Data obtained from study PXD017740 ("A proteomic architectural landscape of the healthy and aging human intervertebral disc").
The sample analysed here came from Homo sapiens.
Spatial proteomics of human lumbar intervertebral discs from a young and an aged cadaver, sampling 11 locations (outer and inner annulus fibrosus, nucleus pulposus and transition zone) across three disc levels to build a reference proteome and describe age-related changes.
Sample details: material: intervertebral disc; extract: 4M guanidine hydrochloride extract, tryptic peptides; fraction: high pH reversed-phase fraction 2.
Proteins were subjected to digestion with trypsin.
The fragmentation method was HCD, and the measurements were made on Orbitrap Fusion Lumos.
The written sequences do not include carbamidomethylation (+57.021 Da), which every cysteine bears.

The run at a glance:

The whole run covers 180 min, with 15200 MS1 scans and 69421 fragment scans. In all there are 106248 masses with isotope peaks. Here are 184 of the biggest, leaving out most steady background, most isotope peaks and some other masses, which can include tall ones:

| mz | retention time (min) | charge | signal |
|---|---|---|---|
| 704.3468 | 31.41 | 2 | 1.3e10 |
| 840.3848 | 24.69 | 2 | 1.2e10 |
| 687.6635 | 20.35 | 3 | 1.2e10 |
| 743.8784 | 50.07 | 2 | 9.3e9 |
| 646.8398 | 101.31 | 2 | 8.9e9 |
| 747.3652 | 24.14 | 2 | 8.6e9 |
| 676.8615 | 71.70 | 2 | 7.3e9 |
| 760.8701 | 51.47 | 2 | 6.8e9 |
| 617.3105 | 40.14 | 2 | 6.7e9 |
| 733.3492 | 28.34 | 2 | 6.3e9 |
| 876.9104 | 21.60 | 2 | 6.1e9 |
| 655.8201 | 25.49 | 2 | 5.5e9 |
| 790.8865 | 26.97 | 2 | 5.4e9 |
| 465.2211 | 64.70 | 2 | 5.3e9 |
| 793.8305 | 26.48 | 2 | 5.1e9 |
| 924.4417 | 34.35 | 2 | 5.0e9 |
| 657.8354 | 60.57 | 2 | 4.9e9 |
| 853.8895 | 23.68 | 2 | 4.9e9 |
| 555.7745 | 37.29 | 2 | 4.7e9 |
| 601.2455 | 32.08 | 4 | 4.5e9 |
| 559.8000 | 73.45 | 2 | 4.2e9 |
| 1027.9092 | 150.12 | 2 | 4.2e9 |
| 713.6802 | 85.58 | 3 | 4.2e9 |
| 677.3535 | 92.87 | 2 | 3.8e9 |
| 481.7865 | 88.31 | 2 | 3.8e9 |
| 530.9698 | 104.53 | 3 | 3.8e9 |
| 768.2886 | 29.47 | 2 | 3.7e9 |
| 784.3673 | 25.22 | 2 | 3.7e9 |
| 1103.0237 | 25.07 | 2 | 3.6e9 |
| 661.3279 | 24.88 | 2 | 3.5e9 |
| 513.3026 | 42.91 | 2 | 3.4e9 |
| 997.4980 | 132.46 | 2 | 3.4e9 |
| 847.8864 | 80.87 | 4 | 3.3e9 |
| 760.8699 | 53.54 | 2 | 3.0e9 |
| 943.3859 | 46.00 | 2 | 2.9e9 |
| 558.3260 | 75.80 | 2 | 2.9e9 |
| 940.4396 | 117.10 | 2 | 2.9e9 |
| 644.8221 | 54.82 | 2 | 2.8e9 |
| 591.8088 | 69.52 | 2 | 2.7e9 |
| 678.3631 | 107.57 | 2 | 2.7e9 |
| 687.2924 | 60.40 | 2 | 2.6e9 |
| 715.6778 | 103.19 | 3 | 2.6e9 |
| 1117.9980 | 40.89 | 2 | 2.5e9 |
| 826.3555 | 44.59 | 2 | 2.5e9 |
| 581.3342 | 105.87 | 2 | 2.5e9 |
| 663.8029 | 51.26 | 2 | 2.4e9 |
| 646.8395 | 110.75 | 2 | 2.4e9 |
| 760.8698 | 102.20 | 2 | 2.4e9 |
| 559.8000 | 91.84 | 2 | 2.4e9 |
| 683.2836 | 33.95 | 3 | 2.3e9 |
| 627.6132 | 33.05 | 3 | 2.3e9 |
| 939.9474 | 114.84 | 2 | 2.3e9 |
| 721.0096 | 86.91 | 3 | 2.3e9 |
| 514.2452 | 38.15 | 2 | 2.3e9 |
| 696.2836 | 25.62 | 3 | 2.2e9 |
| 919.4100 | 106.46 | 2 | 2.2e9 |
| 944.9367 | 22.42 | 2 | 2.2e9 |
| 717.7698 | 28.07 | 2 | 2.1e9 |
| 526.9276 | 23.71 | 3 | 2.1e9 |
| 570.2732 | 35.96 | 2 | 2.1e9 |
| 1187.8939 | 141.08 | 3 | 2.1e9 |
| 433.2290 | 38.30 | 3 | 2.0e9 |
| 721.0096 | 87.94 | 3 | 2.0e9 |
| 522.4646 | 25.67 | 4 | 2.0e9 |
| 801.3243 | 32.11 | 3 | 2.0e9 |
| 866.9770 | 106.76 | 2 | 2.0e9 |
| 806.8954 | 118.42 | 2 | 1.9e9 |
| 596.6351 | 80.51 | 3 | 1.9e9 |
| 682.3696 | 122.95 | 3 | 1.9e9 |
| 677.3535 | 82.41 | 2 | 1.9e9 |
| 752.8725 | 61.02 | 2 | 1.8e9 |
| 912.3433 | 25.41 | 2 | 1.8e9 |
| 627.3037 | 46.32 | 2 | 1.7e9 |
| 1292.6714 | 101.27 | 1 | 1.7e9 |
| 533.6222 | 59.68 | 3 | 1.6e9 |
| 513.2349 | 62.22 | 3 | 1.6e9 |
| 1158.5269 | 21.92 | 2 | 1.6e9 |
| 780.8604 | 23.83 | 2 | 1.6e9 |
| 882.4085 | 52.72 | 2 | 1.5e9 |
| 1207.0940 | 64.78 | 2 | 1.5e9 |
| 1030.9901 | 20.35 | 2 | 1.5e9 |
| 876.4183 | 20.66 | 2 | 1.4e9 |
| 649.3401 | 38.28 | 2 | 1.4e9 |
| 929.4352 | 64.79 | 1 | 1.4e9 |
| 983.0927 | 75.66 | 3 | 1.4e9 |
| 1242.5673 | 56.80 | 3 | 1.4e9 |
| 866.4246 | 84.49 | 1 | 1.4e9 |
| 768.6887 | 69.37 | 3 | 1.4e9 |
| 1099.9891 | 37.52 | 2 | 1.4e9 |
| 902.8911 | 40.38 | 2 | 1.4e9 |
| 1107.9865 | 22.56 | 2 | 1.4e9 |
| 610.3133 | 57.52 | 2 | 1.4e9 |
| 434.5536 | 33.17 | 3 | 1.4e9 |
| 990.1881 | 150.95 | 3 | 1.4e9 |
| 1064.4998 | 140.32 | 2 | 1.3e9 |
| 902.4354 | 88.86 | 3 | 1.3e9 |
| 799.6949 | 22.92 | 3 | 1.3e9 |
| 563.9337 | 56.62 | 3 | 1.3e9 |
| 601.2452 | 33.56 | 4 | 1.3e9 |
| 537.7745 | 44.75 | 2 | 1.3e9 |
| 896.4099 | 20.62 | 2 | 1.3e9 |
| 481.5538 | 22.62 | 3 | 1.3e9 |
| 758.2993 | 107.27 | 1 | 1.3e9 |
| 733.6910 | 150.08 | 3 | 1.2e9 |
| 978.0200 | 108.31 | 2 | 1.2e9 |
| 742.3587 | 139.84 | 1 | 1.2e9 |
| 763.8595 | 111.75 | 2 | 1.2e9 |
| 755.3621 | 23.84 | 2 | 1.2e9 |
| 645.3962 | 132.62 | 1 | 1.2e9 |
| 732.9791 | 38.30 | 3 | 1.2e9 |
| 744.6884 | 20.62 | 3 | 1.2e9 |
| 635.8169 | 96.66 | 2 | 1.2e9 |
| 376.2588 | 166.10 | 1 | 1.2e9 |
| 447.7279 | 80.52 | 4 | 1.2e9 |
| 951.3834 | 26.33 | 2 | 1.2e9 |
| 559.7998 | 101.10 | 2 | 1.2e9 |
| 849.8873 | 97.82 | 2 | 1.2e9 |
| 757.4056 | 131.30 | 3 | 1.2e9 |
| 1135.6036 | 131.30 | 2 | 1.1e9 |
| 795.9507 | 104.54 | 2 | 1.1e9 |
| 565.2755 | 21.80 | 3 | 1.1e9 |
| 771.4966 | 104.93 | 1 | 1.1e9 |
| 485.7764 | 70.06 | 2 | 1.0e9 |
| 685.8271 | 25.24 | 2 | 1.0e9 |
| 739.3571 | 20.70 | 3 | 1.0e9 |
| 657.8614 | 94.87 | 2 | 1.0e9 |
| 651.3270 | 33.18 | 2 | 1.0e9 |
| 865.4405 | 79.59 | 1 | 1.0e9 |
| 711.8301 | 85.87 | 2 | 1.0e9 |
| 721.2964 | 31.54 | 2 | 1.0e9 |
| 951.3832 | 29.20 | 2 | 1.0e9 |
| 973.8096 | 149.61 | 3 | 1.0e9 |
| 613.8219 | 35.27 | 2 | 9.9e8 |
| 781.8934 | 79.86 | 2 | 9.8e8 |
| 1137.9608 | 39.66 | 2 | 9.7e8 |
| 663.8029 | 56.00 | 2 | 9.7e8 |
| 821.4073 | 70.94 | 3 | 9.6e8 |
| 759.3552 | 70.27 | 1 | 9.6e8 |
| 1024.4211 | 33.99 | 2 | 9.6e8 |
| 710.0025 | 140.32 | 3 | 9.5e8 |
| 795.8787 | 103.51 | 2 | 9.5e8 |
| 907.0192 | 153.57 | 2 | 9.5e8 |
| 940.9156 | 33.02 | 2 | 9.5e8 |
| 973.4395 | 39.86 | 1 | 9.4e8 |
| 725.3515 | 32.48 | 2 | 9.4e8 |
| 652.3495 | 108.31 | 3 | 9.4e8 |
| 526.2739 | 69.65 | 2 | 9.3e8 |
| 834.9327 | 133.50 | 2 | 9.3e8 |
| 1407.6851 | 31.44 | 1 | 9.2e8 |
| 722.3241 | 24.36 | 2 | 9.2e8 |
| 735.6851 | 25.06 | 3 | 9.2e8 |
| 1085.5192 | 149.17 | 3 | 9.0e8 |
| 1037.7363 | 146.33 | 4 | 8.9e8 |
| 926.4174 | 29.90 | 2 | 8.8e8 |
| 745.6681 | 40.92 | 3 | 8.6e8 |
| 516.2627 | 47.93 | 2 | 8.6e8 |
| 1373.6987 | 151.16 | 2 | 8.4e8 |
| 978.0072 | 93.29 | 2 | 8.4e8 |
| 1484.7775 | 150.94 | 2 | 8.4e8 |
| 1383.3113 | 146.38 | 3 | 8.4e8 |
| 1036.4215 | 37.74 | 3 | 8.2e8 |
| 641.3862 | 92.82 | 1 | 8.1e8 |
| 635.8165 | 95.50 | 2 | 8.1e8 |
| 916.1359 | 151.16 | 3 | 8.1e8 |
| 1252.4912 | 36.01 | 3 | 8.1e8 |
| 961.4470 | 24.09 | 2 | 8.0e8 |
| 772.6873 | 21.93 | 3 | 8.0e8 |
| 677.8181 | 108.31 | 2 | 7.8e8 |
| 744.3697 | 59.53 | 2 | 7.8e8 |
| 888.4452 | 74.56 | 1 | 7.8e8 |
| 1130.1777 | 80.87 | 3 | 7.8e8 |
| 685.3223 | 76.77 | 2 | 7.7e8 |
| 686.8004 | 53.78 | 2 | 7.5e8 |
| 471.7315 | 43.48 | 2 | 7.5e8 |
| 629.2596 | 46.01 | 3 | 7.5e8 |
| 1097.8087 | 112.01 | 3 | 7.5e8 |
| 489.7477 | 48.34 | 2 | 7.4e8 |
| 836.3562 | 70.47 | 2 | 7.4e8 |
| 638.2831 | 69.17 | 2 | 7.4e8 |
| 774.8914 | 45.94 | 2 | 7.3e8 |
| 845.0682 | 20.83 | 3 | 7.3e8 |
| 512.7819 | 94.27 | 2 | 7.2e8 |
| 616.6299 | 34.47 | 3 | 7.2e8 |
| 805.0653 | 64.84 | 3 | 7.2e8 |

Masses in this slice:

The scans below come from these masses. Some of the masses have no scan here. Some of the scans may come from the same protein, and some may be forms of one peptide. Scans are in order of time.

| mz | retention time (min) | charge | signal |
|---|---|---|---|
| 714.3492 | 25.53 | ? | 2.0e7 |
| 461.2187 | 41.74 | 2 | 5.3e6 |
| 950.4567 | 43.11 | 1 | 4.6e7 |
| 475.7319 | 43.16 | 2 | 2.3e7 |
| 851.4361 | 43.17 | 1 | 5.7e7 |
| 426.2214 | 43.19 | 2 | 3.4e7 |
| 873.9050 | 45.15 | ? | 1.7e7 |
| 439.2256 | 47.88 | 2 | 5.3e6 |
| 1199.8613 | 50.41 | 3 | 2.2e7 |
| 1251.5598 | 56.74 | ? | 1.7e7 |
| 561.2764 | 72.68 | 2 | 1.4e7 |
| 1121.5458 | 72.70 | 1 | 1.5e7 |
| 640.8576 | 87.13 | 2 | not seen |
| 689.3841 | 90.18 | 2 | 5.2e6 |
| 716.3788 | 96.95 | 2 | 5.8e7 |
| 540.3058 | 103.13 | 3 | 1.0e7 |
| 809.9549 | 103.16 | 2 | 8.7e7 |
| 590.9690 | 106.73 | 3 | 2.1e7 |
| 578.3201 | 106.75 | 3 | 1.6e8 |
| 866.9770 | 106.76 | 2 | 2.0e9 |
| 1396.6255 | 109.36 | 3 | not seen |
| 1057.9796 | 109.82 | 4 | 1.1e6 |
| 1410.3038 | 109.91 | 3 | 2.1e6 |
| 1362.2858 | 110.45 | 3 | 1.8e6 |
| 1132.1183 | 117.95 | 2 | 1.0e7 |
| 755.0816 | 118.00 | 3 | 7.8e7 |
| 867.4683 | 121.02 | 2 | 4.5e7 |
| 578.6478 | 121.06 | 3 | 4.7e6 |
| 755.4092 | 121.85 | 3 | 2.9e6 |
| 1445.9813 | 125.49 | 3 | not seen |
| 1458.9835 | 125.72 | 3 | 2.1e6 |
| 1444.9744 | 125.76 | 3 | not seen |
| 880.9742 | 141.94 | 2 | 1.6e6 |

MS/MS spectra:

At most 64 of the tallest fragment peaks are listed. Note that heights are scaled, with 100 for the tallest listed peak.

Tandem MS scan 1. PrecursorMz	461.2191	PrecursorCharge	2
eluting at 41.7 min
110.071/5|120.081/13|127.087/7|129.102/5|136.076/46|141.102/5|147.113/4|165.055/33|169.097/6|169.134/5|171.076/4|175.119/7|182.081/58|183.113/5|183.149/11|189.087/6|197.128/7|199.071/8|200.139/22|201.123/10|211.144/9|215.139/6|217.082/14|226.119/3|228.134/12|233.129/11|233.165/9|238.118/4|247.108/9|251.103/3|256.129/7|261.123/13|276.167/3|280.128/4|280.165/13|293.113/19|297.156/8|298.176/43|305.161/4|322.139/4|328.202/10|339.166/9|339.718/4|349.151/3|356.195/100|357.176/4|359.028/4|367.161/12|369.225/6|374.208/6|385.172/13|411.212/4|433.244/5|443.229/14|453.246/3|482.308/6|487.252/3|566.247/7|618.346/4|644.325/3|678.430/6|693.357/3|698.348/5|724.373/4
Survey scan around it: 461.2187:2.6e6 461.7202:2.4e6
First choice: NLQPASEY
Reliability: strong
Peak annotations:
182.08 → y1
566.25 → y5
228.13 → b2
356.20 → b3
453.25 → b4
293.11 → y2-H2O
339.17 → b3-NH3
200.14 → a2
328.20 → a3
141.10 → internal PA-CO
169.10 → internal PA
189.09 → internal SE-CO
199.07 → internal SE-H2O
217.08 → internal SE
226.12 → internal QP
238.12 → internal PAS-H2O
256.13 → internal PAS
297.16 → internal QPA
385.17 → internal PASE
136.08 → imm. Y

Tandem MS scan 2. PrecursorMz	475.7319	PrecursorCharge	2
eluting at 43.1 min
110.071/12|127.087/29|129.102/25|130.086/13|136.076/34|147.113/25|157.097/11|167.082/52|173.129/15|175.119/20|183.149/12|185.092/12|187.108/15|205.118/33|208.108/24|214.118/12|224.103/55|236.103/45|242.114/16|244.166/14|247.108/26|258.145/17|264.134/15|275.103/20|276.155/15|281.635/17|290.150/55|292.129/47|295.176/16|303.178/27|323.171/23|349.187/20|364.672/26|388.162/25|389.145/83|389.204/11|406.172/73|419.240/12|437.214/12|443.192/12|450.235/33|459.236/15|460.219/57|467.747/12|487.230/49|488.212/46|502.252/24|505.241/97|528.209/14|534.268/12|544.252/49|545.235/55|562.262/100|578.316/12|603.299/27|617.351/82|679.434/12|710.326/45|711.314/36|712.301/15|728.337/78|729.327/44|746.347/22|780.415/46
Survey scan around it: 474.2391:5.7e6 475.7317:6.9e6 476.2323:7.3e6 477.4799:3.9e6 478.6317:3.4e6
First choice: QYNVGPSVS
Reliability: very strong
Peak annotations:
205.12 → y2
389.20 → y4
292.13 → b2
406.17 → b3
505.24 → b4
562.26 → b5
746.35 → b7
187.11 → y2-H2O
275.10 → b2-NH3
388.16 → b3-H2O
389.15 → b3-NH3
487.23 → b4-H2O
488.21 → b4-NH3
544.25 → b5-H2O
545.24 → b5-NH3
728.34 → b7-H2O
729.33 → b7-NH3
264.13 → a2
534.27 → a5
129.10 → internal VG-CO
157.10 → internal VG
167.08 → internal PS-H2O
185.09 → internal PS
214.12 → internal NV
224.10 → internal GPS-H2O
242.11 → internal GPS
136.08 → imm. Y

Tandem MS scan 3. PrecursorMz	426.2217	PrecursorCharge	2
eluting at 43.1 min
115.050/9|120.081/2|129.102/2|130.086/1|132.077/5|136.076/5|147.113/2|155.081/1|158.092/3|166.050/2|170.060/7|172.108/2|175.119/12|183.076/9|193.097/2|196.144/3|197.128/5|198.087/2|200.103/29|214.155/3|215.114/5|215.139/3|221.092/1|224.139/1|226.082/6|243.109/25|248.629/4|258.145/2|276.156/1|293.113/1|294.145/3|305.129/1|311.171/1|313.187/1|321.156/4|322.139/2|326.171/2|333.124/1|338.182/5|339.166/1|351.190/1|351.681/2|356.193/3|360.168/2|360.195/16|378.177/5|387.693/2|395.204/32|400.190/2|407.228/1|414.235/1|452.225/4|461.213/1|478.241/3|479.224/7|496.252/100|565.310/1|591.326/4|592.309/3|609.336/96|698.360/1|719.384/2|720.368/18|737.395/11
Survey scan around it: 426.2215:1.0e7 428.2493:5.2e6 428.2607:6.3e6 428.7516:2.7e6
First choice: [Carbamyl]-AQITGYR
Reliability: strong
Peak annotations:
175.12 → y1
338.18 → y2
395.20 → y3
496.25 → y4
248.63 → y4²⁺
609.34 → y5
737.40 → y6
115.05 → b1
243.11 → b2
356.19 → b3
158.09 → y1-NH3
321.16 → y2-NH3
378.18 → y3-NH3
478.24 → y4-H2O
479.22 → y4-NH3
591.33 → y5-H2O
592.31 → y5-NH3
719.38 → y6-H2O
720.37 → y6-NH3
360.20 → y6-H2O²⁺
226.08 → b2-NH3
339.17 → b3-NH3
215.11 → a2
193.10 → internal GY-CO
197.13 → internal IT-H2O
215.14 → internal IT
221.09 → internal GY
322.14 → internal TGY
136.08 → imm. Y

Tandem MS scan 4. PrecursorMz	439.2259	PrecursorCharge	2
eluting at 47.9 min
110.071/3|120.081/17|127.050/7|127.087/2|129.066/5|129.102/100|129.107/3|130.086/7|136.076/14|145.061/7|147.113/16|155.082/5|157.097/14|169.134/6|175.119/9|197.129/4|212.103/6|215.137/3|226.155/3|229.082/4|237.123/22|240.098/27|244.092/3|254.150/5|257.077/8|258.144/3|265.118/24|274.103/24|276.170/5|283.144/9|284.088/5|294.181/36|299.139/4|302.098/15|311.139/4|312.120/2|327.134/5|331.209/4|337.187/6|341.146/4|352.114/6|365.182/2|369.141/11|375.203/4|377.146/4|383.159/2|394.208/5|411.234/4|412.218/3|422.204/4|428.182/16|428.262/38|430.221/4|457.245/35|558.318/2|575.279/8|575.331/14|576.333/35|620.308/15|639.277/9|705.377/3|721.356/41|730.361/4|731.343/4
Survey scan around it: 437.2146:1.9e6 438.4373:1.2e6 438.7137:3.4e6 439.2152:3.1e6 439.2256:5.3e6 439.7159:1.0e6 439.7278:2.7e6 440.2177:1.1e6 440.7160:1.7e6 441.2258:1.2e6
First choice: GVTYYFK
Reliability: very strong
Peak annotations:
147.11 → y1
294.18 → y2
457.25 → y3
620.31 → y4
721.36 → y5
157.10 → b2
258.14 → b3
731.34 → b6
130.09 → y1-NH3
276.17 → y2-H2O
129.10 → a2
430.22 → p-H2O²⁺
237.12 → internal TY-CO
265.12 → internal TY
283.14 → internal YF-CO
299.14 → internal YY-CO
311.14 → internal YF
327.13 → internal YY
428.18 → internal TYY
120.08 → imm. F
136.08 → imm. Y

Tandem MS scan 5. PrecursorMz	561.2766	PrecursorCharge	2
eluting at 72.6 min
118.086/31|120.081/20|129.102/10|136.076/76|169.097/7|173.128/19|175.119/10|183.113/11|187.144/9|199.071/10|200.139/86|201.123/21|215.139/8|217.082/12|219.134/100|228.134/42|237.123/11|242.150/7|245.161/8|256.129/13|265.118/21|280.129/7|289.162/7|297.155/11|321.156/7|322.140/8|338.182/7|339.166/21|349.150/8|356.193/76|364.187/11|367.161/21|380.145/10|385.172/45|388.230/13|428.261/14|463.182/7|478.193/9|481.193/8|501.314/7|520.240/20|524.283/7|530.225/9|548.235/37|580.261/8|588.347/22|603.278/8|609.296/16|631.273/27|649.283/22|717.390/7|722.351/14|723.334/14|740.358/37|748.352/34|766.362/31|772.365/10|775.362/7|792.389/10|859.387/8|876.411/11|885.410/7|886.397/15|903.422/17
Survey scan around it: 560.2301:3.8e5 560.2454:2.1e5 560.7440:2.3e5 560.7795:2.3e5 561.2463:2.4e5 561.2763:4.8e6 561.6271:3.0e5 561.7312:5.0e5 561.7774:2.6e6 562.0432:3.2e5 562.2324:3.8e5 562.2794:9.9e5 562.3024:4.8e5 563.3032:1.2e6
Relative to scan 1, this peptide measures about 200.12 Da heavier. The peaks in common include that scan's b2 and b3. Shifted by that mass: that scan's y5 to 766.36 (y7 here).
First choice: NLQPASEYTV
Reliability: very strong
Peak annotations:
118.09 → y1
219.13 → y2
766.36 → y7
228.13 → b2
356.19 → b3
524.28 → b5
740.36 → b7
903.42 → b8
201.12 → y2-H2O
364.19 → y3-H2O
580.26 → y5-H2O
748.35 → y7-H2O
876.41 → y8-H2O
338.18 → b3-H2O
339.17 → b3-NH3
722.35 → b7-H2O
723.33 → b7-NH3
885.41 → b8-H2O
886.40 → b8-NH3
200.14 → a2
169.10 → internal PA
199.07 → internal SE-H2O
217.08 → internal SE
237.12 → internal YT-CO
242.15 → internal LQ
256.13 → internal PAS
265.12 → internal YT
297.16 → internal QPA
380.15 → internal SEY
385.17 → internal PASE
481.19 → internal SEYT
548.24 → internal PASEY
649.28 → internal PASEYT
136.08 → imm. Y

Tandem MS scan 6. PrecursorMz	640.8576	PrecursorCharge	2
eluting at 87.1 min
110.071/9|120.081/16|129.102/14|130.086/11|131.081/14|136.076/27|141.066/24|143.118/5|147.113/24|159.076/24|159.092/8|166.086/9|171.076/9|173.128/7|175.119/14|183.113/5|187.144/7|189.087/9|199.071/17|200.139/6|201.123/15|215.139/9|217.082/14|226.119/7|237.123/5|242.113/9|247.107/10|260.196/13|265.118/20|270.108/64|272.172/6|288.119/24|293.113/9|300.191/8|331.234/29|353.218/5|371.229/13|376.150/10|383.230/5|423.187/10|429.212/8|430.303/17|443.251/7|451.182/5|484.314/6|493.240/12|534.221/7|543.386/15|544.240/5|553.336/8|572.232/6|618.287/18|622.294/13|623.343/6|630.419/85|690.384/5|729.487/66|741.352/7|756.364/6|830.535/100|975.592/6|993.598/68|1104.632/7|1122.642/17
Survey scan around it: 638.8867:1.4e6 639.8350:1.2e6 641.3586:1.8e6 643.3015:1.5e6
First choice: ASEYTVSLVAIK
Reliability: very strong
Peak annotations:
147.11 → y1
260.20 → y2
331.23 → y3
430.30 → y4
543.39 → y5
630.42 → y6
729.49 → y7
830.54 → y8
993.60 → y9
1122.64 → y10
159.08 → b2
288.12 → b3
451.18 → b4
129.10 → y1-H2O
130.09 → y1-NH3
975.59 → y9-H2O
1104.63 → y10-H2O
141.07 → b2-H2O
270.11 → b3-H2O
534.22 → b5-H2O
131.08 → a2
423.19 → a4
173.13 → internal TV-CO
183.11 → internal TV-H2O
189.09 → internal SE-CO
199.07 → internal SE-H2O
201.12 → internal TV
217.08 → internal SE
237.12 → internal YT-CO
247.11 → internal YT-H2O
265.12 → internal YT
293.11 → internal EY
300.19 → internal VSL
371.23 → internal SLVA
136.08 → imm. Y

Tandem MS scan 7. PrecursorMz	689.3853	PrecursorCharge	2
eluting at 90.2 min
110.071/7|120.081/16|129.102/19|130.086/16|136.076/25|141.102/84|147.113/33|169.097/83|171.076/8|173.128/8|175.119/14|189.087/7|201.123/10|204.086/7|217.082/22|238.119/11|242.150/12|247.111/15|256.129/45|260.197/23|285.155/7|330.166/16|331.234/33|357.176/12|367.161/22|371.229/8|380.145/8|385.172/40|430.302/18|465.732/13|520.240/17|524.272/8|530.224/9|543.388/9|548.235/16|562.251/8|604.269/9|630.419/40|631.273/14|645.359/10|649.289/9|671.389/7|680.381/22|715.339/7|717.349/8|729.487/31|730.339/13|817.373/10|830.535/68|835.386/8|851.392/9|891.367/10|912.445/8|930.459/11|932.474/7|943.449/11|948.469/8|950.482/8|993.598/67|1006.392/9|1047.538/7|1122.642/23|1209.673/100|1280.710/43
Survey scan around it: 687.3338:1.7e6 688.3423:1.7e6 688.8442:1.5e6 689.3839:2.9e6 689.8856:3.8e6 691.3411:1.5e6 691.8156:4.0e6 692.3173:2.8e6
Against scan 6, the neutral mass is about 97.06 Da heavier. Shared peaks include scan 6's y3, y4, y5, y6, y7, y8, y9 and y10. Moved by the same mass: scan 6's b2 to 256.13 (b3 here), b3 to 385.17 (b4 here), b4 to 548.24 (b5 here).
First choice: PASEYTVSLVAIK
Reliability: very strong
Peak annotations:
147.11 → y1
260.20 → y2
331.23 → y3
430.30 → y4
543.39 → y5
630.42 → y6
729.49 → y7
830.54 → y8
993.60 → y9
1122.64 → y10
1209.67 → y11
1280.71 → y12
169.10 → b2
256.13 → b3
385.17 → b4
548.24 → b5
649.29 → b6
835.39 → b8
948.47 → b9
1047.54 → b10
129.10 → y1-H2O
130.09 → y1-NH3
238.12 → b3-H2O
367.16 → b4-H2O
530.22 → b5-H2O
631.27 → b6-H2O
730.34 → b7-H2O
817.37 → b8-H2O
930.46 → b9-H2O
141.10 → a2
357.18 → a4
520.24 → a5
680.38 → p-H2O²⁺
173.13 → internal TV-CO
189.09 → internal SE-CO
201.12 → internal TV
217.08 → internal SE
371.23 → internal SLVA
380.15 → internal SEY
136.08 → imm. Y

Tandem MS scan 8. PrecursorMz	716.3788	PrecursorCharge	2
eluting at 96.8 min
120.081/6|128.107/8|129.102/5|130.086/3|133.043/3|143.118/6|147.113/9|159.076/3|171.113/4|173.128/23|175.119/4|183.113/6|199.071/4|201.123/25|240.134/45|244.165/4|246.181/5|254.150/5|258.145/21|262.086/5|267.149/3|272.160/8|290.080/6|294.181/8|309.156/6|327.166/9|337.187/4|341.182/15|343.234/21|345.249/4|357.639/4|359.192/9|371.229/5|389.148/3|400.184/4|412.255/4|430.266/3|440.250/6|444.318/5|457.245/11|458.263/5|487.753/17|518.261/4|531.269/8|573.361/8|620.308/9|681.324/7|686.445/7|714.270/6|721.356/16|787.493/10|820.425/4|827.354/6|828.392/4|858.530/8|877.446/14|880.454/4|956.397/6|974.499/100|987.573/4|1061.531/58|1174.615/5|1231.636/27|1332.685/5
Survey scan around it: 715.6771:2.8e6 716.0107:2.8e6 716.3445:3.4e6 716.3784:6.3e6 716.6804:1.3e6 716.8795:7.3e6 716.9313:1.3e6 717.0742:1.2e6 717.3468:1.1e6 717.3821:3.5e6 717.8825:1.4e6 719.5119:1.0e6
Compared with scan 4, this peptide measures about 554.31 Da heavier. Shared peaks include that scan's y1, y2, y3, y4 and y5.
First choice: VTGLSPGVTYYFK
Reliability: very strong
Peak annotations:
147.11 → y1
294.18 → y2
457.25 → y3
620.31 → y4
721.36 → y5
820.43 → y6
877.45 → y7
974.50 → y8
487.75 → y8²⁺
1061.53 → y9
531.27 → y9²⁺
1174.62 → y10
1231.64 → y11
1332.69 → y12
201.12 → b2
258.15 → b3
371.23 → b4
458.26 → b5
129.10 → y1-H2O
130.09 → y1-NH3
183.11 → b2-H2O
240.13 → b3-H2O
440.25 → b5-H2O
173.13 → a2
343.23 → a4
430.27 → a5
143.12 → internal GL-CO
159.08 → internal TG
171.11 → internal GL
254.15 → internal PGV
272.16 → internal TGL
341.18 → internal SPGV
359.19 → internal TGLS
518.26 → internal PGVTY
681.32 → internal PGVTYY
120.08 → imm. F

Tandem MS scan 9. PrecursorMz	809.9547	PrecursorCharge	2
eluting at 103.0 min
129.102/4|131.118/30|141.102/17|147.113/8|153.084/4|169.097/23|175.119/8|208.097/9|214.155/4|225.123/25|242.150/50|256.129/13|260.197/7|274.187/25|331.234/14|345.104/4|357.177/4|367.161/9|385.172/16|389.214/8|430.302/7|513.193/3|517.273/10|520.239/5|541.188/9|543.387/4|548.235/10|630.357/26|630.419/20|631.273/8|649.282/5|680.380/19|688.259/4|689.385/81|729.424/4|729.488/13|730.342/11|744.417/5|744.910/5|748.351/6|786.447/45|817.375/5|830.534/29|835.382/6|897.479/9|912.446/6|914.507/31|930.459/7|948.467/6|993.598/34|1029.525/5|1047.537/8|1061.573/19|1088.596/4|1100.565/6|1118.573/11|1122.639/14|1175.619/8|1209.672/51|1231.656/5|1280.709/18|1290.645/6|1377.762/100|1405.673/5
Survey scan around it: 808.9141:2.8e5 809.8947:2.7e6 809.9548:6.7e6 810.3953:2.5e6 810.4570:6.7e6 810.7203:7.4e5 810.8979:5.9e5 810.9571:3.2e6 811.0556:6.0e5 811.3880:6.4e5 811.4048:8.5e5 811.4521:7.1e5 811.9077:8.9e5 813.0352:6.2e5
Relative to scan 7, this peptide measures about 241.14 Da heavier. The peaks in common include scan 7's y5, y6, y7, y8, y9, y10, y11 and y12.
First choice: LQPASEYTVSLVAIK
Reliability: very strong
Peak annotations:
147.11 → y1
260.20 → y2
331.23 → y3
430.30 → y4
543.39 → y5
630.42 → y6
729.49 → y7
830.53 → y8
993.60 → y9
1122.64 → y10
1209.67 → y11
1280.71 → y12
1377.76 → y13
689.39 → y13²⁺
242.15 → b2
129.10 → y1-H2O
680.38 → y13-H2O²⁺
225.12 → b2-NH3
214.16 → a2
141.10 → internal PA-CO
169.10 → internal PA
256.13 → internal PAS
385.17 → internal PASE
548.24 → internal PASEY
649.28 → internal PASEYT

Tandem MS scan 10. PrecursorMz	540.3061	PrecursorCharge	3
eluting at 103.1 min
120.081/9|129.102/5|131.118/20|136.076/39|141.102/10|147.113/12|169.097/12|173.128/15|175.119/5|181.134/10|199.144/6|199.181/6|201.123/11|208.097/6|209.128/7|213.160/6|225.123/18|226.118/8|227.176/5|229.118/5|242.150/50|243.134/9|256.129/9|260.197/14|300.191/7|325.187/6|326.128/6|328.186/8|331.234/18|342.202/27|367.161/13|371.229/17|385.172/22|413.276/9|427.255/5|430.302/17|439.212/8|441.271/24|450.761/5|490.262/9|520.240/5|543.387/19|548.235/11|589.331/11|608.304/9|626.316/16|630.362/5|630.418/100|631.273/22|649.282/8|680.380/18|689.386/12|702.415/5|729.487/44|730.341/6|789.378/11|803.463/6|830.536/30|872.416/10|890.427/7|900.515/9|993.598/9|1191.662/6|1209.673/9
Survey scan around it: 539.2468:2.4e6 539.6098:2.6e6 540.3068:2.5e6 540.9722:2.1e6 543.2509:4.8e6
The same neutral mass as scan 9, at another charge and at about the same time. Shared peaks include that scan's y4, y5, y6, y7, y8, y9, y11 and y13²⁺.
First choice: LQPASEYTVSLVAIK
Reliability: very strong
Peak annotations:
147.11 → y1
260.20 → y2
331.23 → y3
430.30 → y4
543.39 → y5
630.42 → y6
729.49 → y7
830.54 → y8
993.60 → y9
1209.67 → y11
689.39 → y13²⁺
242.15 → b2
626.32 → b6
789.38 → b7
890.43 → b8
129.10 → y1-H2O
413.28 → y4-NH3
1191.66 → y11-H2O
680.38 → y13-H2O²⁺
225.12 → b2-NH3
608.30 → b6-H2O
872.42 → b8-H2O
141.10 → internal PA-CO
169.10 → internal PA
173.13 → internal TV-CO
201.12 → internal TV
213.16 → internal LV
226.12 → internal QP
256.13 → internal PAS
300.19 → internal VSL
371.23 → internal SLVA
385.17 → internal PASE
548.24 → internal PASEY
649.28 → internal PASEYT
136.08 → imm. Y

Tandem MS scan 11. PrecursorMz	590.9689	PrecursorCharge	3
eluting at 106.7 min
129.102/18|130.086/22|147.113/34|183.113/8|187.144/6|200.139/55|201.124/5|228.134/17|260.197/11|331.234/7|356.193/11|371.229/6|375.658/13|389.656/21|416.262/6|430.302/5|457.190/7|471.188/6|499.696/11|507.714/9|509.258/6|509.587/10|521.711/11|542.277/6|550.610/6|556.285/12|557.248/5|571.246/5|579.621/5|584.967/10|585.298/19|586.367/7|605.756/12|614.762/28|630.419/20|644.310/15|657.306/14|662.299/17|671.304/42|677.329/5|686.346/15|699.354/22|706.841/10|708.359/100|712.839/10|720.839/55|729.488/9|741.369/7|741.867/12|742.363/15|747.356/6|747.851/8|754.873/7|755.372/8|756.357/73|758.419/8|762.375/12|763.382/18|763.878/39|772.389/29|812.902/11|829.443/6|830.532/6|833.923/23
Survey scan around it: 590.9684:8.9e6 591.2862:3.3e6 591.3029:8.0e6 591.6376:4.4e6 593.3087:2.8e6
Compared with scan 10, this peptide measures about 151.99 Da heavier. Recurring here: that scan's y1, y2, y3, y4, y6, y7 and y8.
First choice: NLQPASEYTVSLVAIK and a calcium ion in place of two protons (+37.947 Da), position not fixed by the fragments
Reliability: strong
Peak annotations:
147.11 → y1
260.20 → y2
331.23 → y3
430.30 → y4
630.42 → y6
729.49 → y7
830.53 → y8
708.36 → y13²⁺
772.39 → y14²⁺
228.13 → b2
356.19 → b3
129.10 → y1-H2O
130.09 → y1-NH3
699.35 → y13-H2O²⁺
763.38 → y14-H2O²⁺
763.88 → y14-NH3²⁺
200.14 → a2
584.97 → p-H2O³⁺
585.30 → p-NH3³⁺
183.11 → internal TV-H2O
201.12 → internal TV
371.23 → internal SLVA

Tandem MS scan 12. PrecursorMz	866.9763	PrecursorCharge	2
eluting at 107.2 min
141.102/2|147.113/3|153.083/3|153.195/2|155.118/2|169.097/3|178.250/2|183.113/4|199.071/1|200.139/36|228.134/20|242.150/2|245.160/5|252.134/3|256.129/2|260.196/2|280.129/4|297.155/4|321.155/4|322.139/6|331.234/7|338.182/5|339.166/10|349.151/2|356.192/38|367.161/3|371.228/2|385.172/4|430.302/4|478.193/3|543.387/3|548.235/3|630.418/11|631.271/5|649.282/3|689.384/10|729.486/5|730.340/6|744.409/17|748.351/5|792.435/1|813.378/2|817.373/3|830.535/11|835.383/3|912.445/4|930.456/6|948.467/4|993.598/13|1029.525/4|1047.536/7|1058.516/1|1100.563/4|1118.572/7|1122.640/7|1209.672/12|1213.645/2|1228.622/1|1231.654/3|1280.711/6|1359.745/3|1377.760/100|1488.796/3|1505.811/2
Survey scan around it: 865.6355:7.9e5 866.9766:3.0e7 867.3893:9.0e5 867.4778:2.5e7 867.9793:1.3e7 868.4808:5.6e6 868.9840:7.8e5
Against scan 11, this peptide measures about 37.95 Da lighter. Recurring here: scan 11's b3, y1, y2, y3, y4, y6, y7 and y8. Shifted by that mass, divided by the ion's charge: scan 11's y13²⁺ to 689.38.
First choice: NLQPASEYTVSLVAIK
Reliability: very strong
Peak annotations:
147.11 → y1
260.20 → y2
331.23 → y3
430.30 → y4
543.39 → y5
630.42 → y6
729.49 → y7
830.54 → y8
993.60 → y9
1122.64 → y10
1209.67 → y11
1280.71 → y12
1377.76 → y13
689.38 → y13²⁺
1505.81 → y14
228.13 → b2
356.19 → b3
1359.75 → y13-H2O
1488.80 → y14-NH3
744.41 → y14-H2O²⁺
338.18 → b3-H2O
339.17 → b3-NH3
200.14 → a2
141.10 → internal PA-CO
169.10 → internal PA
242.15 → internal LQ
256.13 → internal PAS
297.16 → internal QPA
371.23 → internal SLVA
385.17 → internal PASE
548.24 → internal PASEY
649.28 → internal PASEYT

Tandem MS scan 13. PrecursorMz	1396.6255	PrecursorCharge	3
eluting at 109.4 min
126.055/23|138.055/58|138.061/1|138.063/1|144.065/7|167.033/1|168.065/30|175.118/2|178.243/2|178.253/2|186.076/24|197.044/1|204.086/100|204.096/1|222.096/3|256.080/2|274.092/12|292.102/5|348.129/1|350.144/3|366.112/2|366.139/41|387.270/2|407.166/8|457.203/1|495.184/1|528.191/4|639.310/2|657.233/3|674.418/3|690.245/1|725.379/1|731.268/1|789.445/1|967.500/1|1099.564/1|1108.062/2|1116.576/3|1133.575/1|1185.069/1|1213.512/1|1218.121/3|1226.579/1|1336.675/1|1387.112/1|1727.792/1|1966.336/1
First choice: LDAPTNLQFVN[Glycan:HexNAc5Hex4NeuAc1]ETDSTVLVR selected as M+1
Reliability: strong
Peak annotations:
175.12 → y1
387.27 → y3
674.42 → y6
789.45 → y7
1133.58 → y10
725.38 → b7
1099.56 → b10
138.06 → ox HexNAc fragment
144.07 → ox HexNAc fragment
168.07 → ox HexNAc-2H2O
186.08 → ox HexNAc-H2O
204.09 → ox HexNAc
274.09 → ox NeuAc-H2O
292.10 → ox NeuAc
366.14 → ox HexHexNAc
528.19 → ox Hex2HexNAc
657.23 → ox HexHexNAcNeuAc
1116.58 → Y0²⁺
1218.12 → Y1²⁺

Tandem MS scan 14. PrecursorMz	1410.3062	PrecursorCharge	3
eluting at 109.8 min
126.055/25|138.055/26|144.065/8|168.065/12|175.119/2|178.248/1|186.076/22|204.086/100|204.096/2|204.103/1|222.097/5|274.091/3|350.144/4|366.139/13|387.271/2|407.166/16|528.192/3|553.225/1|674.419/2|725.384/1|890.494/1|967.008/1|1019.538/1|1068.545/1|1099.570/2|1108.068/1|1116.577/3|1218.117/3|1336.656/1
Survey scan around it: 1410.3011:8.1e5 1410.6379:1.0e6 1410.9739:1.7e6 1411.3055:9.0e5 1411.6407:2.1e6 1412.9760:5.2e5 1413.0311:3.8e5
First choice: LDAPTNLQFVNETDSTVLVR carrying about 1997 Da of N-glycan of unsettled composition
Reliability: strong
Peak annotations:
175.12 → y1
387.27 → y3
674.42 → y6
890.49 → y8
1019.54 → y9
967.01 → y17²⁺
725.38 → b7
1099.57 → b10
138.06 → ox HexNAc fragment
144.07 → ox HexNAc fragment
168.07 → ox HexNAc-2H2O
186.08 → ox HexNAc-H2O
204.09 → ox HexNAc
366.14 → ox HexHexNAc
528.19 → ox Hex2HexNAc
1116.58 → Y0²⁺
1218.12 → Y1²⁺

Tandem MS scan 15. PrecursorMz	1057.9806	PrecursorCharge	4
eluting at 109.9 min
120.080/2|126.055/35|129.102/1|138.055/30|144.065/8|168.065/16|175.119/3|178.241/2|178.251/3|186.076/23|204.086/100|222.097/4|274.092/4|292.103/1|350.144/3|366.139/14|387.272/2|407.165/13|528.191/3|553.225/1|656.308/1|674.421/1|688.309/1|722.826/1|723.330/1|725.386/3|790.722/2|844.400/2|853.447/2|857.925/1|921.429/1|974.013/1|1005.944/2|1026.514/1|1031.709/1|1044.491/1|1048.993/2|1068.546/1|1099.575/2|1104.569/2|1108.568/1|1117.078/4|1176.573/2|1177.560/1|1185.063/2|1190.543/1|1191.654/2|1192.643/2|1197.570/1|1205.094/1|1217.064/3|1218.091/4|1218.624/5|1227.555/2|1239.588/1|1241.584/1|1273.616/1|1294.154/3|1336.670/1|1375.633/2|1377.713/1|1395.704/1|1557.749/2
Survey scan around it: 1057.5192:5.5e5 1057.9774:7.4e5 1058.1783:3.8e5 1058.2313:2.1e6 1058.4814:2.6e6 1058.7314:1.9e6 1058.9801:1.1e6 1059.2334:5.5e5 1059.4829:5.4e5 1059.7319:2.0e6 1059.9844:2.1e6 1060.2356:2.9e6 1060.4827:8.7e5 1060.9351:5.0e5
First choice: none found

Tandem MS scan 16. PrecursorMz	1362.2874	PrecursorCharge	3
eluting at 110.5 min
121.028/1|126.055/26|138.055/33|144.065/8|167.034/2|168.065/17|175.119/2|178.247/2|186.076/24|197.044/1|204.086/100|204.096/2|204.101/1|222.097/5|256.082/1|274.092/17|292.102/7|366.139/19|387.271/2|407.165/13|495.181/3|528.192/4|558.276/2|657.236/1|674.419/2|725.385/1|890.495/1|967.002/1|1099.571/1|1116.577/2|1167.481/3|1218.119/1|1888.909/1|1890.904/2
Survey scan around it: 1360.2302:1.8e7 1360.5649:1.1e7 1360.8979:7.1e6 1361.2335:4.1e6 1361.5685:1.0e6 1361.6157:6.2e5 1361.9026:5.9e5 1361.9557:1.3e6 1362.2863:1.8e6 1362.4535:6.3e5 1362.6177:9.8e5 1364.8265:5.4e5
First choice: LDAPTNLQFVNETDSTVLVR with an N-glycan of about 1851 Da, composition not settled, taking the precursor as the M+2 isotope peak
Reliability: strong
Peak annotations:
175.12 → y1
387.27 → y3
674.42 → y6
890.50 → y8
967.00 → y17²⁺
725.39 → b7
1099.57 → b10
138.06 → ox HexNAc fragment
144.07 → ox HexNAc fragment
168.07 → ox HexNAc-2H2O
186.08 → ox HexNAc-H2O
204.09 → ox HexNAc
366.14 → ox HexHexNAc
528.19 → ox Hex2HexNAc
1116.58 → Y0²⁺
1218.12 → Y1²⁺

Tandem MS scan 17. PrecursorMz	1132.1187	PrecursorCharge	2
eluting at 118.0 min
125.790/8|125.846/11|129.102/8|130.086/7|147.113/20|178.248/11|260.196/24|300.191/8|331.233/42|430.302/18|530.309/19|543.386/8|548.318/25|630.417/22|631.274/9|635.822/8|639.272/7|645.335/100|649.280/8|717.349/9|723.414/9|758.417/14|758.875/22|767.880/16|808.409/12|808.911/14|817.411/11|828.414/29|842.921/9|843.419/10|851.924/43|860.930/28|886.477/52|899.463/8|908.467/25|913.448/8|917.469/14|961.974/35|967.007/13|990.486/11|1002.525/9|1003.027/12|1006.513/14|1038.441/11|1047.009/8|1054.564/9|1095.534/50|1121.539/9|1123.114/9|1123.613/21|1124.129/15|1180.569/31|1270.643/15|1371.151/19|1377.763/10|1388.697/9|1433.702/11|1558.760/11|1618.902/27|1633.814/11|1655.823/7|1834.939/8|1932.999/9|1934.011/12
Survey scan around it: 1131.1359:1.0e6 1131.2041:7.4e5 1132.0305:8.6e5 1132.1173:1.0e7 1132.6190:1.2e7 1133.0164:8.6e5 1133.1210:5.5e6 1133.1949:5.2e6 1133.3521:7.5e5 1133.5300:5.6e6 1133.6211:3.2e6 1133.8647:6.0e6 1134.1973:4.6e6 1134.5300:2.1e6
Relative to scan 12, this peptide measures about 530.28 Da heavier. Shared peaks include scan 12's y1, y2, y3, y4, y5, y6 and y13. Shifted by that mass: scan 12's b2 to 758.42 (b6 here), b3 to 886.48 (b7 here).
First choice: YPLRN[Deamidated]LQPASEYTVSLVAIK
Reliability: very strong
Peak annotations:
147.11 → y1
260.20 → y2
331.23 → y3
430.30 → y4
543.39 → y5
630.42 → y6
1377.76 → y13
1618.90 → y15
530.31 → b4
645.34 → b5
758.42 → b6
886.48 → b7
1054.56 → b9
1270.64 → b11
635.82 → b11²⁺
1433.70 → b12
717.35 → b12²⁺
767.88 → b13²⁺
1633.81 → b14
817.41 → b14²⁺
860.93 → b15²⁺
917.47 → b16²⁺
1933.00 → b17
967.01 → b17²⁺
1002.53 → b18²⁺
129.10 → y1-H2O
130.09 → y1-NH3
758.88 → b13-H2O²⁺
808.41 → b14-H2O²⁺
851.92 → b15-H2O²⁺
908.47 → b16-H2O²⁺
1123.11 → p-H2O²⁺
1123.61 → p-NH3²⁺
300.19 → internal VSL
649.28 → internal PASEYT
723.41 → internal PLRN[Deamidated]LQ
808.91 → b14-H2O²⁺ isotope
1003.03 → b18²⁺ isotope
1934.01 → b17 isotope

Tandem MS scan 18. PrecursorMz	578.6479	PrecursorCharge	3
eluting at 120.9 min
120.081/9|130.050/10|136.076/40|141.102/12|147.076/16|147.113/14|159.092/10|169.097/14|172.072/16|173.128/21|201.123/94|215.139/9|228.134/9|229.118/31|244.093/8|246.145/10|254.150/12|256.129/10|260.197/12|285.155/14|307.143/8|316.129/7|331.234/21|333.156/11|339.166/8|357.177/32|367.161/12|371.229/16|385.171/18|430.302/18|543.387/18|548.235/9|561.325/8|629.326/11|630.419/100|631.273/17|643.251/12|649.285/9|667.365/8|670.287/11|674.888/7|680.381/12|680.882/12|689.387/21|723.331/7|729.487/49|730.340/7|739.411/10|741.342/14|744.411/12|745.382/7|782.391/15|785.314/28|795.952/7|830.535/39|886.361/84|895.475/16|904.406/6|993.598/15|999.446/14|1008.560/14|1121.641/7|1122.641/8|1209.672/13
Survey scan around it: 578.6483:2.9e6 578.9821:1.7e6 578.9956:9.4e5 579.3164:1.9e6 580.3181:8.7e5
Compared with scan 12, this peptide measures about 0.98 Da heavier. Shared peaks include that scan's y5, y6, y7, y8, y9, y10, y11 and y13²⁺. Moved by the same mass: that scan's b2 to 229.12, b3 to 357.18.
First choice: N[Deamidated]LQPASEYTVSLVAIK
Reliability: strong
Alternatives: NLQ[Deamidated]PASEYTVSLVAIK - very weak
The doubt is over which residue is modified.
Peak annotations (best match):
147.11 → y1
260.20 → y2
331.23 → y3
430.30 → y4
543.39 → y5
630.42 → y6
729.49 → y7
830.54 → y8
993.60 → y9
1122.64 → y10
1209.67 → y11
689.39 → y13²⁺
229.12 → b2
357.18 → b3
741.34 → b7
904.41 → b8
680.38 → y13-H2O²⁺
744.41 → y14-H2O²⁺
339.17 → b3-H2O
723.33 → b7-H2O
201.12 → a2
141.10 → internal PA-CO
169.10 → internal PA
256.13 → internal PAS
371.23 → internal SLVA
385.17 → internal PASE
548.24 → internal PASEY
649.29 → internal PASEYT
136.08 → imm. Y
680.88 → y13-H2O²⁺ isotope

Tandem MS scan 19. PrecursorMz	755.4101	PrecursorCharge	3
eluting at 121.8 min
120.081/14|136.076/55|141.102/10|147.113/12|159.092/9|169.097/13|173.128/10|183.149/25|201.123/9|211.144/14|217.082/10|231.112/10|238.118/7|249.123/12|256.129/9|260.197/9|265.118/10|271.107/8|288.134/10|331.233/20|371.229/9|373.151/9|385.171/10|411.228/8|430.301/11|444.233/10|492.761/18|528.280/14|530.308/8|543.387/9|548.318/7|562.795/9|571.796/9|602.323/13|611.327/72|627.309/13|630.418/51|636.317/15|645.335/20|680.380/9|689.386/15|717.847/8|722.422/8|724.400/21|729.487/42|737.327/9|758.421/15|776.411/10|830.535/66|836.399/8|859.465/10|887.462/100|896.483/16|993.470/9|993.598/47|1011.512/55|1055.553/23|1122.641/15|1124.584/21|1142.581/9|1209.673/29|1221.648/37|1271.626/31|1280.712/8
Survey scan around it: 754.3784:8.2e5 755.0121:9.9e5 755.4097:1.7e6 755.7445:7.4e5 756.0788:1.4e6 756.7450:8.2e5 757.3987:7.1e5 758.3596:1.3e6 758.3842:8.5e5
Against scan 17, the neutral mass is about 0.99 Da heavier. The peaks in common include that scan's b5, b6, y1, y2, y3, y4, y5 and y6. Moved by the same mass, divided by the ion's charge: that scan's b7 to 887.46, b9 to 1055.55, b11 to 1271.63, b11²⁺ to 636.32, b12²⁺ to 717.85.
First choice: YPLRN[Deamidated]LQ[Deamidated]PASEYTVSLVAIK
Reliability: very strong
Peak annotations:
147.11 → y1
260.20 → y2
331.23 → y3
430.30 → y4
543.39 → y5
630.42 → y6
729.49 → y7
830.54 → y8
993.60 → y9
1122.64 → y10
1209.67 → y11
1280.71 → y12
689.39 → y13²⁺
530.31 → b4
645.34 → b5
758.42 → b6
887.46 → b7
444.23 → b7²⁺
492.76 → b8²⁺
1055.55 → b9
528.28 → b9²⁺
1142.58 → b10
571.80 → b10²⁺
1271.63 → b11
636.32 → b11²⁺
717.85 → b12²⁺
680.38 → y13-H2O²⁺
562.80 → b10-H2O²⁺
627.31 → b11-H2O²⁺
859.47 → a7
141.10 → internal PA-CO
169.10 → internal PA
173.13 → internal TV-CO
183.15 → internal PL-CO
201.12 → internal TV
211.14 → internal PL
217.08 → internal SE
238.12 → internal PAS-H2O
256.13 → internal PAS
265.12 → internal YT
371.23 → internal SLVA
385.17 → internal Q[Deamidated]PAS
724.40 → internal PLRN[Deamidated]LQ[Deamidated]
136.08 → imm. Y

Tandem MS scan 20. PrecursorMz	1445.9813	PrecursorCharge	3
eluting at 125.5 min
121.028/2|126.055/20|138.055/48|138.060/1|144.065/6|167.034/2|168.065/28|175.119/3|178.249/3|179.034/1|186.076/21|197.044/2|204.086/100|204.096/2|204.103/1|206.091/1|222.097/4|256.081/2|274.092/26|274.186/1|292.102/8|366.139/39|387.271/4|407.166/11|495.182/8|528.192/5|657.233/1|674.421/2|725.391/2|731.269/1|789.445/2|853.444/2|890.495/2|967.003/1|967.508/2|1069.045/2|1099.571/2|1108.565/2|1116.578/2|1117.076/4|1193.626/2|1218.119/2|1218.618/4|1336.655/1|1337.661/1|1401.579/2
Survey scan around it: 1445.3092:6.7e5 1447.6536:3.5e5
First choice: LDAPTNLQFVNETDSTVLVR with an N-glycan of about 2102 Da, composition not settled, taking the precursor as the M+2 isotope peak
Reliability: strong
Peak annotations:
175.12 → y1
274.19 → y2
387.27 → y3
674.42 → y6
789.45 → y7
890.50 → y8
967.00 → y17²⁺
725.39 → b7
853.44 → b8
1099.57 → b10
138.06 → ox HexNAc fragment
144.07 → ox HexNAc fragment
168.07 → ox HexNAc-2H2O
186.08 → ox HexNAc-H2O
204.09 → ox HexNAc
366.14 → ox HexHexNAc
528.19 → ox Hex2HexNAc
1116.58 → Y0²⁺
1218.12 → Y1²⁺
967.51 → y17²⁺ isotope
1117.08 → Y0²⁺ isotope
1218.62 → Y1²⁺ isotope

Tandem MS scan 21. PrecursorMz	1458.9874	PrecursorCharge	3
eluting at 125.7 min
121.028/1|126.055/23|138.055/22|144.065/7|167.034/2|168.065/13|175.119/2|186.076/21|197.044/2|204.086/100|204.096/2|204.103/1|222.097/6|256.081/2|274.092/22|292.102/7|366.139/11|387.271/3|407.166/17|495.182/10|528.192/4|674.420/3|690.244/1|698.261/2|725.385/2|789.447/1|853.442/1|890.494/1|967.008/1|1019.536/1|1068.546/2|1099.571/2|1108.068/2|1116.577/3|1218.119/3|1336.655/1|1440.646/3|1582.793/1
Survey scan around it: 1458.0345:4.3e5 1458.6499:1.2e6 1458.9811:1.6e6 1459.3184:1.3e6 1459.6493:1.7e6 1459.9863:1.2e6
First choice: LDAPTNLQFVNETDSTVLVR carrying about 2143 Da of N-glycan of unsettled composition
Reliability: strong
Peak annotations:
175.12 → y1
387.27 → y3
674.42 → y6
789.45 → y7
890.49 → y8
1019.54 → y9
967.01 → y17²⁺
725.39 → b7
853.44 → b8
1099.57 → b10
138.06 → ox HexNAc fragment
144.07 → ox HexNAc fragment
168.07 → ox HexNAc-2H2O
186.08 → ox HexNAc-H2O
204.09 → ox HexNAc
366.14 → ox HexHexNAc
528.19 → ox Hex2HexNAc
1116.58 → Y0²⁺
1218.12 → Y1²⁺

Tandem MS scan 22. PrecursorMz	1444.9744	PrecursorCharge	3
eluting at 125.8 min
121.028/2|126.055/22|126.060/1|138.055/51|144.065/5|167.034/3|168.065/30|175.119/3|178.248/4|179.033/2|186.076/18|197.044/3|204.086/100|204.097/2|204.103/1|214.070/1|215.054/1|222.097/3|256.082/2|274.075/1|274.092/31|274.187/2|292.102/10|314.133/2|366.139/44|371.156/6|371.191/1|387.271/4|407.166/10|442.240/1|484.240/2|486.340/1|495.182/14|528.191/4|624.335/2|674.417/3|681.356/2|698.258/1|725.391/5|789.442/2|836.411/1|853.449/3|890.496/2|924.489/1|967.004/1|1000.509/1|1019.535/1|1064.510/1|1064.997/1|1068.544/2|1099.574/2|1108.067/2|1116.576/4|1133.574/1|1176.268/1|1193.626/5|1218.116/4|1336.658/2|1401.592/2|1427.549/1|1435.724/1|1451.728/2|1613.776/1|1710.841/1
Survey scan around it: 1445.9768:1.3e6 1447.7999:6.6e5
First choice: LDAPTNLQFVNETDSTVLVR carrying about 2101 Da of N-glycan of unsettled composition
Reliability: strong
Peak annotations:
175.12 → y1
274.19 → y2
387.27 → y3
486.34 → y4
674.42 → y6
789.44 → y7
890.50 → y8
1019.54 → y9
1133.57 → y10
967.00 → y17²⁺
725.39 → b7
853.45 → b8
1000.51 → b9
1099.57 → b10
681.36 → y12-H2O²⁺
836.41 → b8-NH3
138.06 → ox HexNAc fragment
144.07 → ox HexNAc fragment
168.07 → ox HexNAc-2H2O
186.08 → ox HexNAc-H2O
204.09 → ox HexNAc
274.09 → ox NeuAc-H2O
292.10 → ox NeuAc
366.14 → ox HexHexNAc
528.19 → ox Hex2HexNAc
1116.58 → Y0²⁺
1218.12 → Y1²⁺

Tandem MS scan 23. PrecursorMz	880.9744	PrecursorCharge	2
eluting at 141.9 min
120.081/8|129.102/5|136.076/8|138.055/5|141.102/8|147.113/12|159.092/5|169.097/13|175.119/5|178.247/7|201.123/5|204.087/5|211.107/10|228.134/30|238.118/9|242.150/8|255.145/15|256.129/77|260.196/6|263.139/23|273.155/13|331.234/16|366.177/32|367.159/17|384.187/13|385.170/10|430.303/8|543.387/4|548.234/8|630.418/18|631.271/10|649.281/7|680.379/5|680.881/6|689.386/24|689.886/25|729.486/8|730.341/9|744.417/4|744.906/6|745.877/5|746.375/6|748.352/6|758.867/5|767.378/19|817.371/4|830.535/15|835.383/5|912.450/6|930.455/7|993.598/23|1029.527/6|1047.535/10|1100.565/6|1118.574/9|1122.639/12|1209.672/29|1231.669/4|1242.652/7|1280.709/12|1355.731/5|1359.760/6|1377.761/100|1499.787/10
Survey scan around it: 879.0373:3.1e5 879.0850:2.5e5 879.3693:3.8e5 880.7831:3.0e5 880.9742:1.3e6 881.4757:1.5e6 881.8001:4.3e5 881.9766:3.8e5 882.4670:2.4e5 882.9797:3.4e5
First choice: [Formyl]-NLQPASEYTVSLVAIK
Reliability: weak
Peak annotations:
147.11 → y1
260.20 → y2
331.23 → y3
430.30 → y4
543.39 → y5
630.42 → y6
729.49 → y7
830.54 → y8
993.60 → y9
1122.64 → y10
1209.67 → y11
1280.71 → y12
1377.76 → y13
689.39 → y13²⁺
256.13 → b2
384.19 → b3
129.10 → y1-H2O
1359.76 → y13-H2O
680.38 → y13-H2O²⁺
744.91 → y14-NH3²⁺
238.12 → b2-H2O
366.18 → b3-H2O
367.16 → b3-NH3
228.13 → a2
141.10 → internal PA-CO
169.10 → internal PA
201.12 → internal TV
242.15 → internal LQ
385.17 → internal PASE
548.23 → internal PASEY
649.28 → internal PASEYT
136.08 → imm. Y
680.88 → y13-H2O²⁺ isotope
689.89 → y13²⁺ isotope

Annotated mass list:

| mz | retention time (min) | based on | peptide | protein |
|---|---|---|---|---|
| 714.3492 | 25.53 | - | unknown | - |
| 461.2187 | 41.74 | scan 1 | NLQPASEY | FN1 |
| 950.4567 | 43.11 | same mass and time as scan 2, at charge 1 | QYNVGPSVS | FN1 |
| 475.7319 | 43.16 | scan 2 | QYNVGPSVS | FN1 |
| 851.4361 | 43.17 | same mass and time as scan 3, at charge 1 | [Carbamyl]-AQITGYR | FN1 |
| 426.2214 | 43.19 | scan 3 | [Carbamyl]-AQITGYR | FN1 |
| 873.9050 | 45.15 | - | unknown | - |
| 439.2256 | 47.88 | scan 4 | GVTYYFK | FN1 |
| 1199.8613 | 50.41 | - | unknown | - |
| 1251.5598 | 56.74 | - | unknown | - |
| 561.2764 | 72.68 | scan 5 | NLQPASEYTV | FN1 |
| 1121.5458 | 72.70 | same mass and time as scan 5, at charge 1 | NLQPASEYTV | FN1 |
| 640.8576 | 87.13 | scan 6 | ASEYTVSLVAIK | FN1 |
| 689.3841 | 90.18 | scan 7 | PASEYTVSLVAIK | FN1 |
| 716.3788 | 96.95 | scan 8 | VTGLSPGVTYYFK | FN1 |
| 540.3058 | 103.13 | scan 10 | LQPASEYTVSLVAIK | FN1 |
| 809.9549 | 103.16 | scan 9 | LQPASEYTVSLVAIK | FN1 |
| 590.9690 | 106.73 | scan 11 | NLQPASEYTVSLVAIK plus a calcium ion in place of two protons (+37.947 Da), site not determined | FN1 |
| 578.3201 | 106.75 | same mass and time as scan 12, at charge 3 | NLQPASEYTVSLVAIK | FN1 |
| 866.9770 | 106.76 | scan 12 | NLQPASEYTVSLVAIK | FN1 |
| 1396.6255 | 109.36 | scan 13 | LDAPTNLQFVN[Glycan:HexNAc5Hex4NeuAc1]ETDSTVLVR selected as M+1 | FN1 |
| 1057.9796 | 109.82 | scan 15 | unknown | - |
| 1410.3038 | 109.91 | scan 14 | LDAPTNLQFVNETDSTVLVR, glycosylated (about 1997 Da of glycan, composition uncertain) | FN1 |
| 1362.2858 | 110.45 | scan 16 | LDAPTNLQFVNETDSTVLVR with an N-glycan of about 1851 Da, composition not settled, taking the precursor as the M+2 isotope peak | FN1 |
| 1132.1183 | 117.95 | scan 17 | YPLRN[Deamidated]LQPASEYTVSLVAIK | FN1 |
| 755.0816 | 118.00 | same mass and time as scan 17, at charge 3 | YPLRN[Deamidated]LQPASEYTVSLVAIK | FN1 |
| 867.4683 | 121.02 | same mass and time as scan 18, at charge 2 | N[Deamidated]LQPASEYTVSLVAIK (site uncertain) | FN1 |
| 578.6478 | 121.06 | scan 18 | N[Deamidated]LQPASEYTVSLVAIK (site uncertain) | FN1 |
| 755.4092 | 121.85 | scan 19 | YPLRN[Deamidated]LQ[Deamidated]PASEYTVSLVAIK | FN1 |
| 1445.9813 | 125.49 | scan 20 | LDAPTNLQFVNETDSTVLVR with an N-glycan of about 2102 Da, composition not settled, taking the precursor as the M+2 isotope peak | FN1 |
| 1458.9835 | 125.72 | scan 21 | LDAPTNLQFVNETDSTVLVR with an N-glycan of about 2143 Da, composition not settled | FN1 |
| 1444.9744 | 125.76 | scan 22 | LDAPTNLQFVNETDSTVLVR with an N-glycan of about 2101 Da, composition not settled | FN1 |
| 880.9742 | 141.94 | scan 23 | [Formyl]-NLQPASEYTVSLVAIK (only a guess) | FN1, if the peptide is right |

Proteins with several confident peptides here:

- Scans 1, 2, 3, 4, 5, 6, 7, 8, 9, 10, 11, 12, 13, 14, 16, 17, 18, 19, 20, 21 and 22: 12 peptides of Fibronectin (FN1, P02751). These scans cover residues 964-976, 997-1016, 1022-1028, 1041-1049 and 1051-1070 of its 2477 residues. Scan 23 may belong here too.